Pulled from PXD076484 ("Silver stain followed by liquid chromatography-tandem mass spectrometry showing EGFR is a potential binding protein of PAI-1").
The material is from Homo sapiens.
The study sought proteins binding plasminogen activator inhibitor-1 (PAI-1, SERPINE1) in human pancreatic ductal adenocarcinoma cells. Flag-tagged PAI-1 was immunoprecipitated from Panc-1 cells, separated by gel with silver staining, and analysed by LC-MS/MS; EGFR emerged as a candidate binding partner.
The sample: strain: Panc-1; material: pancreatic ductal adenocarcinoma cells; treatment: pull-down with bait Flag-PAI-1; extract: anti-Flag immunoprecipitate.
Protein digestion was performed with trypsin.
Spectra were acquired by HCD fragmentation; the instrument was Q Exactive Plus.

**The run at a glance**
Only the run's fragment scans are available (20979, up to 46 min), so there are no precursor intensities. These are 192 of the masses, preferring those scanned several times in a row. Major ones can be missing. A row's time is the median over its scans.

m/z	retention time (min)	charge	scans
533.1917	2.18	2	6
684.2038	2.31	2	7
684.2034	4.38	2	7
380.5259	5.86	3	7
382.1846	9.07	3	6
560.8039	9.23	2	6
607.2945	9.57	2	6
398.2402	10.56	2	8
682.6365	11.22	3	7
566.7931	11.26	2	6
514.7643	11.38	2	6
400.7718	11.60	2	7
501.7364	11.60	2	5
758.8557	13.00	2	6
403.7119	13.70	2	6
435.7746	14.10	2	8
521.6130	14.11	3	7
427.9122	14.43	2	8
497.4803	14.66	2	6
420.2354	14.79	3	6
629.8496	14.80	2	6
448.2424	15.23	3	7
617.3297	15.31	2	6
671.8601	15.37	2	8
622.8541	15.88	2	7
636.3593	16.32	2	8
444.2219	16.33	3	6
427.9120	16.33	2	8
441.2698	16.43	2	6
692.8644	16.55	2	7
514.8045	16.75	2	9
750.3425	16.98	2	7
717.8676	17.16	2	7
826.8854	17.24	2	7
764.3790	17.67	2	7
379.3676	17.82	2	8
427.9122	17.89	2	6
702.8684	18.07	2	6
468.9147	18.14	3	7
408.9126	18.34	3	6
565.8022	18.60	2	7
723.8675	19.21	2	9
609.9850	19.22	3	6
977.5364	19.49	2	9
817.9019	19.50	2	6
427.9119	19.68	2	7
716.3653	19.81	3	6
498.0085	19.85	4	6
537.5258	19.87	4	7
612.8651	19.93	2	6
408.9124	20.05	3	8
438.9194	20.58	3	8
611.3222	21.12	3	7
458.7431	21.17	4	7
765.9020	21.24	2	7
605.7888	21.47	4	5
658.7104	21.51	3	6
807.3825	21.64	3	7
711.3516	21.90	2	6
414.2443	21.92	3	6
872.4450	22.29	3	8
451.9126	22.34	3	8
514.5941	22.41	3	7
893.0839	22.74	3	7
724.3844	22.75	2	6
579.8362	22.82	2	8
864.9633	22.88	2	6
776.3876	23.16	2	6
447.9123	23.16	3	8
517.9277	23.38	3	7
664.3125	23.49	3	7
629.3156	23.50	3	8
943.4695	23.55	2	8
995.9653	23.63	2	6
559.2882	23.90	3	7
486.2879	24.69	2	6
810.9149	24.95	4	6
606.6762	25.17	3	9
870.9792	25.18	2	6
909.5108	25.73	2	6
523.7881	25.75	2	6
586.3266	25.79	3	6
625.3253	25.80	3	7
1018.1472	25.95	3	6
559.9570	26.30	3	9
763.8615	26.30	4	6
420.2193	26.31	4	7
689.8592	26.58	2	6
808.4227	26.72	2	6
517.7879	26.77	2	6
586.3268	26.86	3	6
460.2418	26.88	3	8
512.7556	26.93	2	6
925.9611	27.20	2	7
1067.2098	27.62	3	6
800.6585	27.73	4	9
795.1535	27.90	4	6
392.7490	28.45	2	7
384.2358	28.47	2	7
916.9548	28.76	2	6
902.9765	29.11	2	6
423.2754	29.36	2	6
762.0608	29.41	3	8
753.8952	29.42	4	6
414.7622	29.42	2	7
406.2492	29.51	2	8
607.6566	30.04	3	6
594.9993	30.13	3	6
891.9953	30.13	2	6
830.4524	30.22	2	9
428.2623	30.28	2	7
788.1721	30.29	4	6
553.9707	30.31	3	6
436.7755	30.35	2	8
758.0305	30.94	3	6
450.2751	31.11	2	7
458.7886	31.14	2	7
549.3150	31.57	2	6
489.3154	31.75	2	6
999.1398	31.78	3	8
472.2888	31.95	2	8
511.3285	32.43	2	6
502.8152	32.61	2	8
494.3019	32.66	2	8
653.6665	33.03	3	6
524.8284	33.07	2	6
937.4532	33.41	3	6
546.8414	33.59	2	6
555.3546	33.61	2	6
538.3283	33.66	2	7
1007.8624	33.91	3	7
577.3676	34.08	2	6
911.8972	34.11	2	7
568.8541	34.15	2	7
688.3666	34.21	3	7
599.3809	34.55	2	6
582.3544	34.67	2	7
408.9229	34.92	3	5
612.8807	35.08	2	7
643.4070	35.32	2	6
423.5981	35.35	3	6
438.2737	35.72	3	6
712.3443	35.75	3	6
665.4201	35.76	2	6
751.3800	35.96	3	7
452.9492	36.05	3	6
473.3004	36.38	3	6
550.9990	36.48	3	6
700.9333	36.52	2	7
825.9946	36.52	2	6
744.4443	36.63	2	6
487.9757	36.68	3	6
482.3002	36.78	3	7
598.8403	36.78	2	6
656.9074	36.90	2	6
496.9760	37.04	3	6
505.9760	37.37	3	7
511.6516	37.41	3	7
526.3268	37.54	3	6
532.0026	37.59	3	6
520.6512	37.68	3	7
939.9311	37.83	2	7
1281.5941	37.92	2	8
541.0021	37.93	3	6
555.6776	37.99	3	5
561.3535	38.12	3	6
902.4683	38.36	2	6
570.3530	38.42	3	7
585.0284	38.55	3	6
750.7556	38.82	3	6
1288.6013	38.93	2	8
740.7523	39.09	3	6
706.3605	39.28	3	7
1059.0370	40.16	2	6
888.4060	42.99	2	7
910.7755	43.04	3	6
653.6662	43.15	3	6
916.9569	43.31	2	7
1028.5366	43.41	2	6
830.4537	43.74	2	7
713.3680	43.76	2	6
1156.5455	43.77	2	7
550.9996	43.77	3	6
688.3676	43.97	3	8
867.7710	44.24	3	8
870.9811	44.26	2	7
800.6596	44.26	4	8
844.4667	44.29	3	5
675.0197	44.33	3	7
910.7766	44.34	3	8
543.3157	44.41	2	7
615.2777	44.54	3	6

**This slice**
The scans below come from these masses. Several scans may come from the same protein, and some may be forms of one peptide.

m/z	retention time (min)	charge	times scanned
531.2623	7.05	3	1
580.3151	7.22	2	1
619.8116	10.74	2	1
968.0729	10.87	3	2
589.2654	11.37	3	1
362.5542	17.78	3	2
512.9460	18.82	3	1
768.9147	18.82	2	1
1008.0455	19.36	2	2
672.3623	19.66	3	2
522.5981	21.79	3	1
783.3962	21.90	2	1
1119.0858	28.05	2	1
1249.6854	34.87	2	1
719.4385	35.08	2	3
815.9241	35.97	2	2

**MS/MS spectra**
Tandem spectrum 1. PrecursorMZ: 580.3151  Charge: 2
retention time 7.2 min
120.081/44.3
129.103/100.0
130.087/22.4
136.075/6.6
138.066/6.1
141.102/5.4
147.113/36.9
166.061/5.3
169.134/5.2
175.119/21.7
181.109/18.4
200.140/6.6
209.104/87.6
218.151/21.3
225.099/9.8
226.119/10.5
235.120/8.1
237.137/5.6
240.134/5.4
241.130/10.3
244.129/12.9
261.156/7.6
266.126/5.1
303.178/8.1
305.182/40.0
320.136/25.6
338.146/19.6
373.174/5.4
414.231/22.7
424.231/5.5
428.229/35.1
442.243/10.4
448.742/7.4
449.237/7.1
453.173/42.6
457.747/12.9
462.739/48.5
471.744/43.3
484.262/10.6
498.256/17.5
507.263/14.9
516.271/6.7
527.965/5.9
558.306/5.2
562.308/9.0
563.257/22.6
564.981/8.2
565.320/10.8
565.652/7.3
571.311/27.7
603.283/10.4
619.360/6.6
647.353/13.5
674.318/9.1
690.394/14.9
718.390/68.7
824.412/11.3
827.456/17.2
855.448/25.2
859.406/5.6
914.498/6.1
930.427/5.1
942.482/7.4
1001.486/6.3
Assigned peaks:
- y1, 147.113
- y2, 218.151
- y3, 305.182
- y4, 442.243
- b5, 647.353
- b6, 718.390
- b7, 855.448
- b7²⁺, 428.229
- b8, 942.482
- b8²⁺, 471.744
- b9²⁺, 507.263
- y1-H2O, 129.103
- y1-NH3, 130.087
- y2-H2O, 200.140
- y4-H2O, 424.231
- b2-NH3, 241.130
- b8-H2O²⁺, 462.739
- b9-H2O²⁺, 498.256
- a5, 619.360
- a6, 690.394
- a7, 827.456
- precursor-H2O²⁺, 571.311
- AH-CO internal, 181.109
- AH internal, 209.104
- HS internal, 225.099
- imm(F), 120.081
Putative IDs: {"TREFLAHSAK": "confident, 99%"}

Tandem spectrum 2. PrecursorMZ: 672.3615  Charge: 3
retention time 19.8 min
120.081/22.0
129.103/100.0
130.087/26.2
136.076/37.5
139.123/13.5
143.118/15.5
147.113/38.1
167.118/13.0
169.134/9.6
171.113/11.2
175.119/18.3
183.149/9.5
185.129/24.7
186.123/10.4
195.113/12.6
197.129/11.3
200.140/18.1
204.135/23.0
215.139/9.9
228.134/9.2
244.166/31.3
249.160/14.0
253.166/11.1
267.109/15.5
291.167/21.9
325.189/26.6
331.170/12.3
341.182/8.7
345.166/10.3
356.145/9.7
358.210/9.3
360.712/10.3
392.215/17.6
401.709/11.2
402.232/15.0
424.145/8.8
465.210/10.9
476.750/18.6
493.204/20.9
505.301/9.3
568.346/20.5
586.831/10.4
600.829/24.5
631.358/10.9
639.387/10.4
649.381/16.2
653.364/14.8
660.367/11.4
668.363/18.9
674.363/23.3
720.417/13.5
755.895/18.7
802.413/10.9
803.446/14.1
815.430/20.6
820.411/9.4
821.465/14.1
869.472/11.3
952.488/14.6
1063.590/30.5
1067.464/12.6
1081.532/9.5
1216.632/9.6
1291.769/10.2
Assigned peaks:
- y1, 147.113
- y2, 204.135
- y3, 291.167
- y4, 392.215
- y5, 505.301
- y6, 668.363
- y7, 815.430
- y8, 952.488
- y8²⁺, 476.750
- y9, 1081.532
- b6, 649.381
- b7, 720.417
- b7²⁺, 360.712
- b8, 821.465
- b10, 1063.590
- b11²⁺, 600.829
- b12²⁺, 674.363
- b13²⁺, 755.895
- y1-H2O, 129.103
- y1-NH3, 130.087
- y2-H2O, 186.123
- b2-NH3, 253.166
- b8-H2O, 803.446
- b8-H2O²⁺, 402.232
- PP-CO internal, 167.118
- PP internal, 195.113
- TL-H2O internal, 197.129
- TL internal, 215.139
- EH internal, 267.109
- imm(F), 120.081
- imm(Y), 136.076
Putative IDs: {"LRAPPNATLEHFYLTSGK": "confident, 99%"}

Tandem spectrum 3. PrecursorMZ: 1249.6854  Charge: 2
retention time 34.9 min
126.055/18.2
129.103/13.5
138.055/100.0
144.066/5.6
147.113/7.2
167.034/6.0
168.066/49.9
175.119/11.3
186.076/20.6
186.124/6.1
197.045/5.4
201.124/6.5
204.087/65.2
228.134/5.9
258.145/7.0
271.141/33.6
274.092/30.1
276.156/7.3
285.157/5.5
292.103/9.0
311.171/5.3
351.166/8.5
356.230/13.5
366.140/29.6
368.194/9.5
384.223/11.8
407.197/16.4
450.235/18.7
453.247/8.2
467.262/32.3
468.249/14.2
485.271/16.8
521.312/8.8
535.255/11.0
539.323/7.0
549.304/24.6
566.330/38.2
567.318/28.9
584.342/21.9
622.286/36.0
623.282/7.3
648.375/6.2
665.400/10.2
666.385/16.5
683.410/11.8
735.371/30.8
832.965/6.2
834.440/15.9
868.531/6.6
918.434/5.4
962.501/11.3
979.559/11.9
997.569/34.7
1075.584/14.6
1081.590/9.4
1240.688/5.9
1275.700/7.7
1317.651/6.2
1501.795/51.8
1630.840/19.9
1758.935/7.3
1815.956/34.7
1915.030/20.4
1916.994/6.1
Assigned peaks:
- y1, 147.113
- y2, 276.156
- y3, 407.197
- y4, 535.255
- y5, 622.286
- y6, 735.371
- y7, 834.440
- y8, 962.501
- y9, 1075.584
- y11, 1275.700
- y13, 1501.795
- y14, 1630.840
- y15, 1758.935
- y16, 1815.956
- y17, 1915.030
- b3, 271.141
- b4, 384.223
- b5, 485.271
- b6, 584.342
- b7, 683.410
- b9, 868.531
- b10, 997.569
- b16²⁺, 832.965
- y2-H2O, 258.145
- b5-H2O, 467.262
- b5-NH3, 468.249
- b6-H2O, 566.330
- b6-NH3, 567.318
- b7-H2O, 665.400
- b7-NH3, 666.385
- b10-H2O, 979.559
- a2, 129.103
- a4, 356.230
- precursor-H2O²⁺, 1240.688
- GK internal, 186.124
- TV internal, 201.124
- NL internal, 228.134
- GNL internal, 285.157
Putative IDs: {"VGNLTVVGKEPESILQVLSQMEK": "confident, 99%"}

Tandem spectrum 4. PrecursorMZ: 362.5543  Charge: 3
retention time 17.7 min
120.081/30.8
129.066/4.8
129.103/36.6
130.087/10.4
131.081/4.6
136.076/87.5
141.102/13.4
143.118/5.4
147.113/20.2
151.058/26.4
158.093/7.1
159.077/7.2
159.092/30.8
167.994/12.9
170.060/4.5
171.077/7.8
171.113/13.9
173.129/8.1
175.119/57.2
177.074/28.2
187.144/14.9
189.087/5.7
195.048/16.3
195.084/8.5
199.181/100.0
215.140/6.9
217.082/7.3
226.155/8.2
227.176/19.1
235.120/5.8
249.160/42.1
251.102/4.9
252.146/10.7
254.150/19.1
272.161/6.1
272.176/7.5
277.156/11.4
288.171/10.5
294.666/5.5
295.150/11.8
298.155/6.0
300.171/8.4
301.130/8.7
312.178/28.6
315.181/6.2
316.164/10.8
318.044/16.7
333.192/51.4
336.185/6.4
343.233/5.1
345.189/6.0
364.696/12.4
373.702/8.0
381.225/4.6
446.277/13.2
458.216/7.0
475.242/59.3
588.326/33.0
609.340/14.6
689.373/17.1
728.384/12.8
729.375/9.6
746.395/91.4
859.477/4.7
Assigned peaks:
- y1, 175.119
- y2, 312.178
- y3, 475.242
- y4, 588.326
- y4²⁺, 294.666
- y5, 689.373
- y5²⁺, 345.189
- y6, 746.395
- y6²⁺, 373.702
- y7, 859.477
- b2, 227.176
- y1-NH3, 158.093
- y2-NH3, 295.150
- y3-NH3, 458.216
- y5-H2O²⁺, 336.185
- y6-H2O, 728.384
- y6-NH3, 729.375
- y6-H2O²⁺, 364.696
- a2, 199.181
- GT-CO internal, 131.081
- IG-CO internal, 143.118
- GT internal, 159.077
- IG internal, 171.113
- TL-CO internal, 187.144
- TL internal, 215.140
- LY-CO internal, 249.160
- IGT-H2O internal, 254.150
- IGT internal, 272.161
- LY internal, 277.156
- YH internal, 301.130
- imm(Y), 136.076
Putative IDs: {"LLIGTLYHR": "confident, 99%"}

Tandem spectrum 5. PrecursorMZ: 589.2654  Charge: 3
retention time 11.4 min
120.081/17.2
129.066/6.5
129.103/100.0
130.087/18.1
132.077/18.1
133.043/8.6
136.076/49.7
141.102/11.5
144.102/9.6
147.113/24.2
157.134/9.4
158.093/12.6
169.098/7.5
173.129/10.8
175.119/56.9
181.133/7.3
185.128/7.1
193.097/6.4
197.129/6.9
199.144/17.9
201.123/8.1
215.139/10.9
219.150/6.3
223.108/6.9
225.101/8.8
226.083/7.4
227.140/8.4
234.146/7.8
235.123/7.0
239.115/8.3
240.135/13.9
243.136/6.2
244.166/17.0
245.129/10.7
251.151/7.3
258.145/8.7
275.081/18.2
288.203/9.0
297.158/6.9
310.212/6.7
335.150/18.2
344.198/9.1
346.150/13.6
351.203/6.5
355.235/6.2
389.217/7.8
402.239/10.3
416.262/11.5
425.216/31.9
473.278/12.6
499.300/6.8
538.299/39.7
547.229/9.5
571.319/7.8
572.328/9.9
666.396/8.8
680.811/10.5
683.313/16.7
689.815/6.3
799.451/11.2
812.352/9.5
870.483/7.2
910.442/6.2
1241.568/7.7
Assigned peaks:
- y1, 175.119
- y3, 425.216
- y4, 538.299
- y5, 666.396
- y10, 1241.568
- y11²⁺, 689.815
- b2, 275.081
- y1-NH3, 158.093
- y6-H2O²⁺, 389.217
- y11-H2O²⁺, 680.811
- imm(C(cam)), 133.043
- imm(Y), 136.076
Putative IDs: {"NC(+57.02)IHTDDDEKISYR": "confident, 99%"}

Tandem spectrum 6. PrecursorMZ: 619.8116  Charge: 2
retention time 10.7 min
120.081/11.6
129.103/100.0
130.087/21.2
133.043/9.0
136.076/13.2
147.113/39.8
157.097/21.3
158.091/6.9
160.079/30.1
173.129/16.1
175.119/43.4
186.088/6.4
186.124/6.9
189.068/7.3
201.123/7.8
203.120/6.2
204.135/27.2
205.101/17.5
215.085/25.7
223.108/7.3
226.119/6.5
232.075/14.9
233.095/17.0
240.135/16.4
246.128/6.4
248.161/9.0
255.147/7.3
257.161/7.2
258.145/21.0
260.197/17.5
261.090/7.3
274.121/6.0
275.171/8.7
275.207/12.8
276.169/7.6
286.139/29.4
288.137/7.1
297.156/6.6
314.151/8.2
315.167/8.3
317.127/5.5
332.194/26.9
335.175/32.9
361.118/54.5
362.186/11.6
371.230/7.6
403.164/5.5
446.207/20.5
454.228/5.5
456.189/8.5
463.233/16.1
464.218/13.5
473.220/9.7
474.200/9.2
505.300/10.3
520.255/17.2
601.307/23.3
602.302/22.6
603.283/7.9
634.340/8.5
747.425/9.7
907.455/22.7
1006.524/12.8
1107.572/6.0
Assigned peaks:
- y1, 147.113
- y2, 275.207
- y4, 505.300
- y5, 634.340
- y6, 747.425
- y7, 907.455
- y7²⁺, 454.228
- y8, 1006.524
- y9, 1107.572
- b2, 233.095
- y1-H2O, 129.103
- y1-NH3, 130.087
- b2-H2O, 215.085
- b3-H2O, 314.151
- a2, 205.101
- C(+57.02)LE internal, 403.164
- imm(C(cam)), 133.043
Putative IDs: {"MTVC(+57.02)LETEKK": "confident, 99%"}

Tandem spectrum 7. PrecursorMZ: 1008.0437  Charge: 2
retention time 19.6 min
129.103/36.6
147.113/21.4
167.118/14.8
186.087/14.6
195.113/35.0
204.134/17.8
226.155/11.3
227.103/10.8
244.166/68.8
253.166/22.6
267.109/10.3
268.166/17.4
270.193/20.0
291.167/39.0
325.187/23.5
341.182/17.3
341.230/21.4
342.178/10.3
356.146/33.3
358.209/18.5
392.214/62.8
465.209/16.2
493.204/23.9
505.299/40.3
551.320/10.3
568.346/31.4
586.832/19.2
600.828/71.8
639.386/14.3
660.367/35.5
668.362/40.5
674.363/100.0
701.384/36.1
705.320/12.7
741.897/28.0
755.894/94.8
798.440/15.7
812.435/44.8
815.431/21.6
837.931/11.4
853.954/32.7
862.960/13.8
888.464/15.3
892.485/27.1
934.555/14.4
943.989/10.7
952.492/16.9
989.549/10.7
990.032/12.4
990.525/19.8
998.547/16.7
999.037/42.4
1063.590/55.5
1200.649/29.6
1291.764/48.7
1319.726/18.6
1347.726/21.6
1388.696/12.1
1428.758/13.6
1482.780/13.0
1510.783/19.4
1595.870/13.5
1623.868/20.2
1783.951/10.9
Same neutral mass as scan 2, in a different charge state and at about the same time. Shared peaks include scan 2's y1, y2, y3, y4, y5, y6, y7 and y8.
Assigned peaks:
- y1, 147.113
- y2, 204.134
- y3, 291.167
- y4, 392.214
- y5, 505.299
- y6, 668.362
- y7, 815.431
- y8, 952.492
- y15²⁺, 837.931
- b2, 270.193
- b3, 341.230
- b9, 934.555
- b10, 1063.590
- b11, 1200.649
- b11²⁺, 600.828
- b12, 1347.726
- b12²⁺, 674.363
- b13, 1510.783
- b13²⁺, 755.894
- b14, 1623.868
- b14²⁺, 812.435
- b15²⁺, 862.960
- y1-H2O, 129.103
- b2-NH3, 253.166
- b15-H2O²⁺, 853.954
- a12, 1319.726
- a13, 1482.780
- a14, 1595.870
- precursor-H2O²⁺, 999.037
- PP-CO internal, 167.118
- NA internal, 186.087
- PP internal, 195.113
- EH internal, 267.109
Putative IDs: {"LRAPPNATLEHFYLTSGK": "confident, 99%"}

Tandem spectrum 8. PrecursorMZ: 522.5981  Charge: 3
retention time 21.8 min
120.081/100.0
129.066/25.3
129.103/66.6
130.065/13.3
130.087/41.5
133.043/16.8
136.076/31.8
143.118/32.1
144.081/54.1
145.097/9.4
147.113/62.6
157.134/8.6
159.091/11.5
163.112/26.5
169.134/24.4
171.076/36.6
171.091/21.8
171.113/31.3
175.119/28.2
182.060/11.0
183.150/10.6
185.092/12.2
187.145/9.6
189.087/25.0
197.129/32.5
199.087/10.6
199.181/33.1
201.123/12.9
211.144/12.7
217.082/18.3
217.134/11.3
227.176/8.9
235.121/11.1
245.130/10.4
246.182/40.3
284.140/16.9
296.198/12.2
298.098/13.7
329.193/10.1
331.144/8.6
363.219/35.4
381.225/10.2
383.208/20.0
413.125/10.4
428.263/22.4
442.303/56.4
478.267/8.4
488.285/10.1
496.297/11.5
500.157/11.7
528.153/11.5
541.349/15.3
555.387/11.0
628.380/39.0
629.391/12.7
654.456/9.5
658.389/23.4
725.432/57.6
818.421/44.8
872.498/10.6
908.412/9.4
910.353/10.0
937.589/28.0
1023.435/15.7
Assigned peaks:
- y1, 147.113
- y2, 246.182
- y4, 442.303
- y5, 555.387
- y6, 654.456
- y8, 937.589
- b2, 217.082
- y1-H2O, 129.103
- y1-NH3, 130.087
- a2, 189.087
- PVV internal, 296.198
- PWV internal, 383.208
- DC(+57.02)H internal, 413.125
- DDC(+57.02)H internal, 528.153
- imm(C(cam)), 133.043
- imm(W), 159.091
Putative IDs: {"TDDC(+57.02)HPWVLPVVK": "confident, 99%"}

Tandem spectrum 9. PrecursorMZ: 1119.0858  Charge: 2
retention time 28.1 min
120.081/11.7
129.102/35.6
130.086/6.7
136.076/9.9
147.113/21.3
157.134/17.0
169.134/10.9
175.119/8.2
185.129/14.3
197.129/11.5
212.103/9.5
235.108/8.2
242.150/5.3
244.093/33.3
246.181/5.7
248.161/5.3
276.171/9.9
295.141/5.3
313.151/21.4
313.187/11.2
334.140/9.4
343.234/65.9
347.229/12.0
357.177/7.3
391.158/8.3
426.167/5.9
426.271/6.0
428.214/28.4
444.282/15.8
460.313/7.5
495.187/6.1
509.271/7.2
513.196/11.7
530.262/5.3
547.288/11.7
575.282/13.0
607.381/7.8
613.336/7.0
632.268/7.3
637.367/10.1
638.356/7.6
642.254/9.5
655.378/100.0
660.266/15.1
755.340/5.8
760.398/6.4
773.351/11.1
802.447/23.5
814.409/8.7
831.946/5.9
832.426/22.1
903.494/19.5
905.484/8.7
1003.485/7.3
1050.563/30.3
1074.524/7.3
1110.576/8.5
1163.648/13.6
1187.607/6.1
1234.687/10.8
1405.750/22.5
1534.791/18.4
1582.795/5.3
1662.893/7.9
Assigned peaks:
- y1, 147.113
- y2, 246.181
- y3, 343.234
- y4, 444.282
- y6, 655.378
- y7, 802.447
- y8, 903.494
- y9, 1050.563
- y10, 1163.648
- y11, 1234.687
- y13, 1405.750
- y14, 1534.791
- y15, 1662.893
- y15²⁺, 831.946
- y16²⁺, 905.484
- b2, 185.129
- b3, 313.187
- b4, 428.214
- b5, 575.282
- b7, 832.426
- b9, 1003.485
- b10, 1074.524
- b11, 1187.607
- b14, 1582.795
- y1-H2O, 129.102
- y1-NH3, 130.086
- y4-H2O, 426.271
- y6-H2O, 637.367
- y6-NH3, 638.356
- b7-H2O, 814.409
- a2, 157.134
- a5, 547.288
- precursor-NH3²⁺, 1110.576
- PV-CO internal, 169.134
- PV internal, 197.129
- PN internal, 212.103
- LQ internal, 242.150
- QD internal, 244.093
- FK internal, 276.171
- PNT-H2O internal, 295.141
- PNT internal, 313.151
- LQD internal, 357.177
- PNTPV internal, 509.271
- imm(F), 120.081
Putative IDs: {"ALQDFKEGNAIFTFPNTPVK": "confident, 99%"}

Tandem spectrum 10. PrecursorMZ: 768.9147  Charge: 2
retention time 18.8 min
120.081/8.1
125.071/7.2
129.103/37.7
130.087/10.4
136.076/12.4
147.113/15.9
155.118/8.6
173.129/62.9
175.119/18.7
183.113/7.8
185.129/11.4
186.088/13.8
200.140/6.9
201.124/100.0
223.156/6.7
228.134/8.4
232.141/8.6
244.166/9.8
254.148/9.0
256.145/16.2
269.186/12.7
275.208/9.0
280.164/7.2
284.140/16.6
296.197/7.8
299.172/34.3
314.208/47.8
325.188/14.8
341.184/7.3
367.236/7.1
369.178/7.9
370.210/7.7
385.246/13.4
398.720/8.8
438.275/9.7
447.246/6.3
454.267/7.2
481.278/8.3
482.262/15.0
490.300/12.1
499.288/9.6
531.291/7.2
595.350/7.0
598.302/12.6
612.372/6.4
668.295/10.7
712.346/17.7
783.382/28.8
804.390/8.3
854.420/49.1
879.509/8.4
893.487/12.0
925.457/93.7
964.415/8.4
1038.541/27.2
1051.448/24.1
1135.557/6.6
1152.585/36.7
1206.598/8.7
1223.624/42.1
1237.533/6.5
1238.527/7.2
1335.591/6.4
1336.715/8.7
Assigned peaks:
- y1, 147.113
- y2, 275.208
- y3, 438.275
- y4, 598.302
- y5, 712.346
- y6, 783.382
- y7, 854.420
- y8, 925.457
- y9, 1038.541
- y10, 1152.585
- y11, 1223.624
- y12, 1336.715
- b2, 201.124
- b3, 314.208
- b4, 385.246
- b5, 499.288
- b6, 612.372
- y1-H2O, 129.103
- y1-NH3, 130.087
- y10-NH3, 1135.557
- y11-NH3, 1206.598
- b2-H2O, 183.113
- b3-H2O, 296.197
- b4-H2O, 367.236
- b5-H2O, 481.278
- b5-NH3, 482.262
- b6-NH3, 595.350
- a2, 173.129
- IA internal, 185.129
- AN internal, 186.088
- NL-CO internal, 200.140
- NL internal, 228.134
- IAN internal, 299.172
- ANLA internal, 370.210
- imm(Y), 136.076
Putative IDs: {"SLIANLAAANC(+57.02)YKK": "confident, 99%"}

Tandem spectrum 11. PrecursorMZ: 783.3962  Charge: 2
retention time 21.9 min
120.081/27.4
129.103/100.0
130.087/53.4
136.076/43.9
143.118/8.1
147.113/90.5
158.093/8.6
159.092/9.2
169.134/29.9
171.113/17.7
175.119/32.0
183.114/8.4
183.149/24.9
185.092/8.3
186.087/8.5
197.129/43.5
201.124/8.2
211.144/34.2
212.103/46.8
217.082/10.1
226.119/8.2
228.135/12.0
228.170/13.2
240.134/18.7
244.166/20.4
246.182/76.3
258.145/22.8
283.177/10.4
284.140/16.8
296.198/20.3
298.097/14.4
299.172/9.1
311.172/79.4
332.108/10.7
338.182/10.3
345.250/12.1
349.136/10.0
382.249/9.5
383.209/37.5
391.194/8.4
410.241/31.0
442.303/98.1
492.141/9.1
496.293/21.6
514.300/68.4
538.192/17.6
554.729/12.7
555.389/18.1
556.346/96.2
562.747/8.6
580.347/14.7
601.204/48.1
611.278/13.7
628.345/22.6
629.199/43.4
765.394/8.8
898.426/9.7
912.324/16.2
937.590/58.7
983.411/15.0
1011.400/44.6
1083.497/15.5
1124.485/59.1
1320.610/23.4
Same neutral mass as scan 8, at another charge and at about the same time. Recurring here: scan 8's b2, y1, y2, y4, y5 and y8.
Assigned peaks:
- y1, 147.113
- y2, 246.182
- y3, 345.250
- y4, 442.303
- y5, 555.389
- y8, 937.590
- b2, 217.082
- b3, 332.108
- b4, 492.141
- b5, 629.199
- b7, 912.324
- b8, 1011.400
- b9, 1124.485
- b9²⁺, 562.747
- b10²⁺, 611.278
- b11, 1320.610
- y1-H2O, 129.103
- y1-NH3, 130.087
- y2-H2O, 228.170
- a5, 601.204
- a8, 983.411
- PVV internal, 296.198
- PWV internal, 383.209
- PWVL internal, 496.293
- imm(W), 159.092
Putative IDs: {"TDDC(+57.02)HPWVLPVVK": "confident, 99%"}

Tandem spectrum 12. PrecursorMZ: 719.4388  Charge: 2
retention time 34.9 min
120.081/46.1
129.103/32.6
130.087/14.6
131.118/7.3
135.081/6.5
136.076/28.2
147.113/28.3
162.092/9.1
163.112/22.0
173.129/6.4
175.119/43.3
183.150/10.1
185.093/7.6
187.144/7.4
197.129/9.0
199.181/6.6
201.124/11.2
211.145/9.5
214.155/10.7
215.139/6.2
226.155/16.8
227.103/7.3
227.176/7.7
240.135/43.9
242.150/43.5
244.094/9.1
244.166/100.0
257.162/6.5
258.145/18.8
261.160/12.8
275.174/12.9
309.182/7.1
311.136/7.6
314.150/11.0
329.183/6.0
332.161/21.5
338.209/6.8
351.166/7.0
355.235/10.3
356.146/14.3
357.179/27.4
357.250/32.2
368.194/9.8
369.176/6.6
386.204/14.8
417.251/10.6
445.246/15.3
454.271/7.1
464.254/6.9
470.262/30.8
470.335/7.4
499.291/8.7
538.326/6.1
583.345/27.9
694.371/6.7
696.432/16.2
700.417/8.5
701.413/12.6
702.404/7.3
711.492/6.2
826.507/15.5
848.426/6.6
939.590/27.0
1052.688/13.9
Assigned peaks:
- y1, 147.113
- y2, 244.166
- y3, 357.250
- y4, 470.335
- y7, 826.507
- y8, 939.590
- b3, 258.145
- b4, 386.204
- b5, 499.291
- y1-H2O, 129.103
- y1-NH3, 130.087
- y2-H2O, 226.155
- b3-H2O, 240.135
- b4-H2O, 368.194
- b4-NH3, 369.176
- SLQ internal, 329.183
- LQI internal, 355.235
- LDQ internal, 357.179
- QILD internal, 470.262
Putative IDs: {"GSLQILDQLLLPK": "confident, 99%"}

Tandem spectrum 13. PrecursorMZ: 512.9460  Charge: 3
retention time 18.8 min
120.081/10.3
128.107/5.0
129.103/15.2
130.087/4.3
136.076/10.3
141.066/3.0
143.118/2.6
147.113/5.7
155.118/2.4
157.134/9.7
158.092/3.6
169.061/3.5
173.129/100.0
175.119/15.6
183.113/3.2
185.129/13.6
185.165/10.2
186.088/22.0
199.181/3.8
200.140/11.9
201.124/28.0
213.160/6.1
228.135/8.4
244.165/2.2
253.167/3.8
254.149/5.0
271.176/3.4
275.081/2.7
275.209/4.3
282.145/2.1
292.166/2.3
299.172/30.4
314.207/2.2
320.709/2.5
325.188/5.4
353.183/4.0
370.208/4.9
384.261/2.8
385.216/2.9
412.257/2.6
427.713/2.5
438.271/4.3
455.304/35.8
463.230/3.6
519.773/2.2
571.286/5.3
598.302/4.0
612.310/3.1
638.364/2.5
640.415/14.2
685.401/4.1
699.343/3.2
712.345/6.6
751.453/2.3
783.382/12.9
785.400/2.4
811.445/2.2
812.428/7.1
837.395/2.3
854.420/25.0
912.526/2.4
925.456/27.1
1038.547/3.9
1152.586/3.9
The same neutral mass as scan 10, at another charge and at about the same time. Shared peaks include that scan's y3, y4, y5, y6, y7, y8, y9 and y10.
Assigned peaks:
- y1, 147.113
- y2, 275.209
- y3, 438.271
- y4, 598.302
- y5, 712.345
- y6, 783.382
- y7, 854.420
- y7²⁺, 427.713
- y8, 925.456
- y8²⁺, 463.230
- y9, 1038.547
- y9²⁺, 519.773
- y10, 1152.586
- y11²⁺, 612.310
- b2, 201.124
- b3, 314.207
- y1-H2O, 129.103
- y1-NH3, 130.087
- y7-NH3, 837.395
- b2-H2O, 183.113
- a2, 173.129
- IA-CO internal, 157.134
- AN-CO internal, 158.092
- IA internal, 185.129
- AN internal, 186.088
- NL-CO internal, 200.140
- NL internal, 228.135
- NC(+57.02) internal, 275.081
- YK internal, 292.166
- IAN internal, 299.172
- ANLA internal, 370.208
- LIAN internal, 412.257
- imm(Y), 136.076
Putative IDs: {"SLIANLAAANC(+57.02)YKK": "confident, 99%"}

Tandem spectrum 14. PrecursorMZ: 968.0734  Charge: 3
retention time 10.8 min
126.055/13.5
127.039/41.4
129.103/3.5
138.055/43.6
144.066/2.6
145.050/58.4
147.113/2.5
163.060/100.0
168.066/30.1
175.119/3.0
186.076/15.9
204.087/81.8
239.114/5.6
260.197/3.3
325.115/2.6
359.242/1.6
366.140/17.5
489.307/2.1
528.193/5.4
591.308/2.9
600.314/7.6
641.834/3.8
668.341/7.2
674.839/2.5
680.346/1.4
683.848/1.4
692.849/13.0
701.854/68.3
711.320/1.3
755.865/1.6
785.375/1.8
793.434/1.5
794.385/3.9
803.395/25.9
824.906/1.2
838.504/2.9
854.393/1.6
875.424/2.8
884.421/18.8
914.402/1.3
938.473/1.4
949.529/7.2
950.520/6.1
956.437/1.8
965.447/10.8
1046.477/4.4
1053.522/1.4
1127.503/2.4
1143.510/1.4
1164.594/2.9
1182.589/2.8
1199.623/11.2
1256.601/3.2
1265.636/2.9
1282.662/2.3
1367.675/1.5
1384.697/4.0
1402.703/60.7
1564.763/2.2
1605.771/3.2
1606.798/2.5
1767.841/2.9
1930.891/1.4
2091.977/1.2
Assigned peaks:
- y1, 147.113
- y2, 260.197
- y4, 489.307
- b2, 239.114
- b6, 711.320
- b9, 1053.522
- y1-H2O, 129.103
- HexNAc fragment, 138.055
- HexNAc fragment, 144.066
- HexNAc-2H2O, 168.066
- HexNAc-H2O, 186.076
- HexNAc, 204.087
- HexHexNAc, 366.140
- Hex2HexNAc, 528.193
- Y0²⁺, 600.314
- Y1²⁺, 701.854
- Y2²⁺, 803.395
- Y3²⁺, 884.421
- Y4²⁺, 965.447
- Y5²⁺, 1046.477
- Y0, 1199.623
- Y1, 1402.703
- Y2, 1605.771
- Y3, 1767.841
- Y5, 2091.977
Putative IDs: {"HTNMN(+1702.58)LTQLK": "probable, 90%"}

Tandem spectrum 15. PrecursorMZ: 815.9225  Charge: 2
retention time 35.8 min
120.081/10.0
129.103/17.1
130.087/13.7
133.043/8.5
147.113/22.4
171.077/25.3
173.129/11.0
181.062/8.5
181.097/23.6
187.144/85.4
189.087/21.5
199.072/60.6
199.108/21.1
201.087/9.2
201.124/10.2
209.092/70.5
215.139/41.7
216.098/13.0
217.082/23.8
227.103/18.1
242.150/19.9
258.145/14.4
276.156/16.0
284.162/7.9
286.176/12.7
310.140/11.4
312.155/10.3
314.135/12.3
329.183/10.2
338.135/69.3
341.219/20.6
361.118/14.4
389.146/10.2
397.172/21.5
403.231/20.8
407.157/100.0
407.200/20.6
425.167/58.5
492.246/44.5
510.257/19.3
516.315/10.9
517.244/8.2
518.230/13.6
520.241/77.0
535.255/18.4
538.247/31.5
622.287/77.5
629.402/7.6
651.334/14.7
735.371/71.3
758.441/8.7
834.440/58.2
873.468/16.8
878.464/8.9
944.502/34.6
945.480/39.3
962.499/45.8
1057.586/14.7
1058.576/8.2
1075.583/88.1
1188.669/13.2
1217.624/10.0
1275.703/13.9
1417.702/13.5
Against scan 3, this peptide measures about 867.53 Da lighter. The peaks in common include scan 3's y3, y4, y5, y6, y7, y8, y9 and y11.
Assigned peaks:
- y1, 147.113
- y2, 276.156
- y3, 407.200
- y4, 535.255
- y5, 622.287
- y6, 735.371
- y7, 834.440
- y8, 962.499
- y9, 1075.583
- y10, 1188.669
- y11, 1275.703
- b2, 227.103
- y1-H2O, 129.103
- y1-NH3, 130.087
- y2-H2O, 258.145
- y4-H2O, 517.244
- y4-NH3, 518.230
- y8-NH3, 945.480
- b2-H2O, 209.092
- b3-H2O, 338.135
- b4-H2O, 425.167
- b5-H2O, 538.247
- b6-H2O, 651.334
- b8-H2O, 878.464
- a2, 199.108
- SI-CO internal, 173.129
- ES-CO internal, 189.087
- ES-H2O internal, 199.072
- SI internal, 201.124
- SQ internal, 216.098
- ES internal, 217.082
- LQ internal, 242.150
- PES internal, 314.135
- LSQ internal, 329.183
- LQV internal, 341.219
- QME internal, 389.146
Putative IDs: {"EPESILQVLSQMEK": "confident, 99%"}
Likely co-fragmented peptide: TIAEC(+57.02)LADELINAAK (2+), giving b2 215.139, b3 286.176, y4 403.231, y5 516.315, y6 629.402, y7 758.441, y8 873.468, y9 944.502, y10 1057.586, y11 1217.624, y13 1417.702

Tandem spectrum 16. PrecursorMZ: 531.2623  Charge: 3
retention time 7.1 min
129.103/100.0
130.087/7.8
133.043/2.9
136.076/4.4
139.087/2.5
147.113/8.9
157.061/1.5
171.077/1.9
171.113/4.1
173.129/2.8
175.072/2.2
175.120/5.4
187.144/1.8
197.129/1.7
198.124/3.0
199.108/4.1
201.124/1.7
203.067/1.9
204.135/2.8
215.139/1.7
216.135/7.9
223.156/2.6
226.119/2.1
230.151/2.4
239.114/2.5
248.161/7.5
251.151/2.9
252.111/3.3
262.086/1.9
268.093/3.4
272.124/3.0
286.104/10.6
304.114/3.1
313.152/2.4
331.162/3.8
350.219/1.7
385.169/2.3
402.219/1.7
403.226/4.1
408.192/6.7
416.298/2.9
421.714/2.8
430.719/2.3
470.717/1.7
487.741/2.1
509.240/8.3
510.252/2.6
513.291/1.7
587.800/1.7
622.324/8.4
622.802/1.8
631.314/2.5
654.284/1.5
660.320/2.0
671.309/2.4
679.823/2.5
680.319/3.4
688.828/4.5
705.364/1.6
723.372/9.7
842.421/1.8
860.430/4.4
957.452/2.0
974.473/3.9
Assigned peaks:
- y1, 147.113
- y2, 248.161
- y3, 408.192
- y4, 509.240
- y5, 622.324
- y6, 723.372
- y7, 860.430
- y7²⁺, 430.719
- y8, 974.473
- y8²⁺, 487.741
- y10²⁺, 587.800
- y11²⁺, 631.314
- y12²⁺, 688.828
- b2, 216.135
- b3, 331.162
- y1-H2O, 129.103
- y1-NH3, 130.087
- y2-H2O, 230.151
- y6-H2O, 705.364
- y7-H2O, 842.421
- y7-H2O²⁺, 421.714
- y8-NH3, 957.452
- y11-NH3²⁺, 622.802
- y12-H2O²⁺, 679.823
- y12-NH3²⁺, 680.319
- b2-H2O, 198.124
- b2-NH3, 199.108
- b3-H2O, 313.152
- DST-H2O internal, 286.104
- DST internal, 304.114
- imm(C(cam)), 133.043
Putative IDs: {"SKDSTVNHTLTC(+57.02)TK": "confident, 99%"}

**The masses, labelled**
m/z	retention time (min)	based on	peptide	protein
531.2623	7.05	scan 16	SKDSTVNHTLTC(+57.02)TK	LGALS8
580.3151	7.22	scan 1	TREFLAHSAK	THOC3
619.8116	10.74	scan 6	MTVC(+57.02)LETEKK	BLVRA
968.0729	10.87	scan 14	HTNMN(+1702.58)LTQLK	PON2
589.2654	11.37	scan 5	NC(+57.02)IHTDDDEKISYR	SQOR
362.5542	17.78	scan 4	LLIGTLYHR	PON2
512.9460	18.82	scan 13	SLIANLAAANC(+57.02)YKK	ADK
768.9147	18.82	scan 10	SLIANLAAANC(+57.02)YKK	ADK
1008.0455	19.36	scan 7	LRAPPNATLEHFYLTSGK	CERS2
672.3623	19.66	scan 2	LRAPPNATLEHFYLTSGK	CERS2
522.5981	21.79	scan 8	TDDC(+57.02)HPWVLPVVK	GOT1
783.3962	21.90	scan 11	TDDC(+57.02)HPWVLPVVK	GOT1
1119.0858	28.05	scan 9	ALQDFKEGNAIFTFPNTPVK	SQOR
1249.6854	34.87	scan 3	VGNLTVVGKEPESILQVLSQMEK	GOT1
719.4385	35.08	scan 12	GSLQILDQLLLPK	MRI1
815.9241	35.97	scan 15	EPESILQVLSQMEK	GOT1

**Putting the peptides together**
- Scans 3, 8, 11 and 15: 3 peptides of Aspartate aminotransferase, cytoplasmic (GOT1, P17174). These scans cover residues 43-55 and 268-290 of its 413 residues.
- Scans 4 and 14: 2 peptides of Serum paraoxonase/arylesterase 2 (PON2, Q15165). These scans cover residues 250-259 and 340-348 of its 354 residues.
- Scans 5 and 9: 2 peptides of Sulfide:quinone oxidoreductase, mitochondrial (SQOR, Q9Y6N5). These scans cover residues 126-139 and 181-200 of its 450 residues.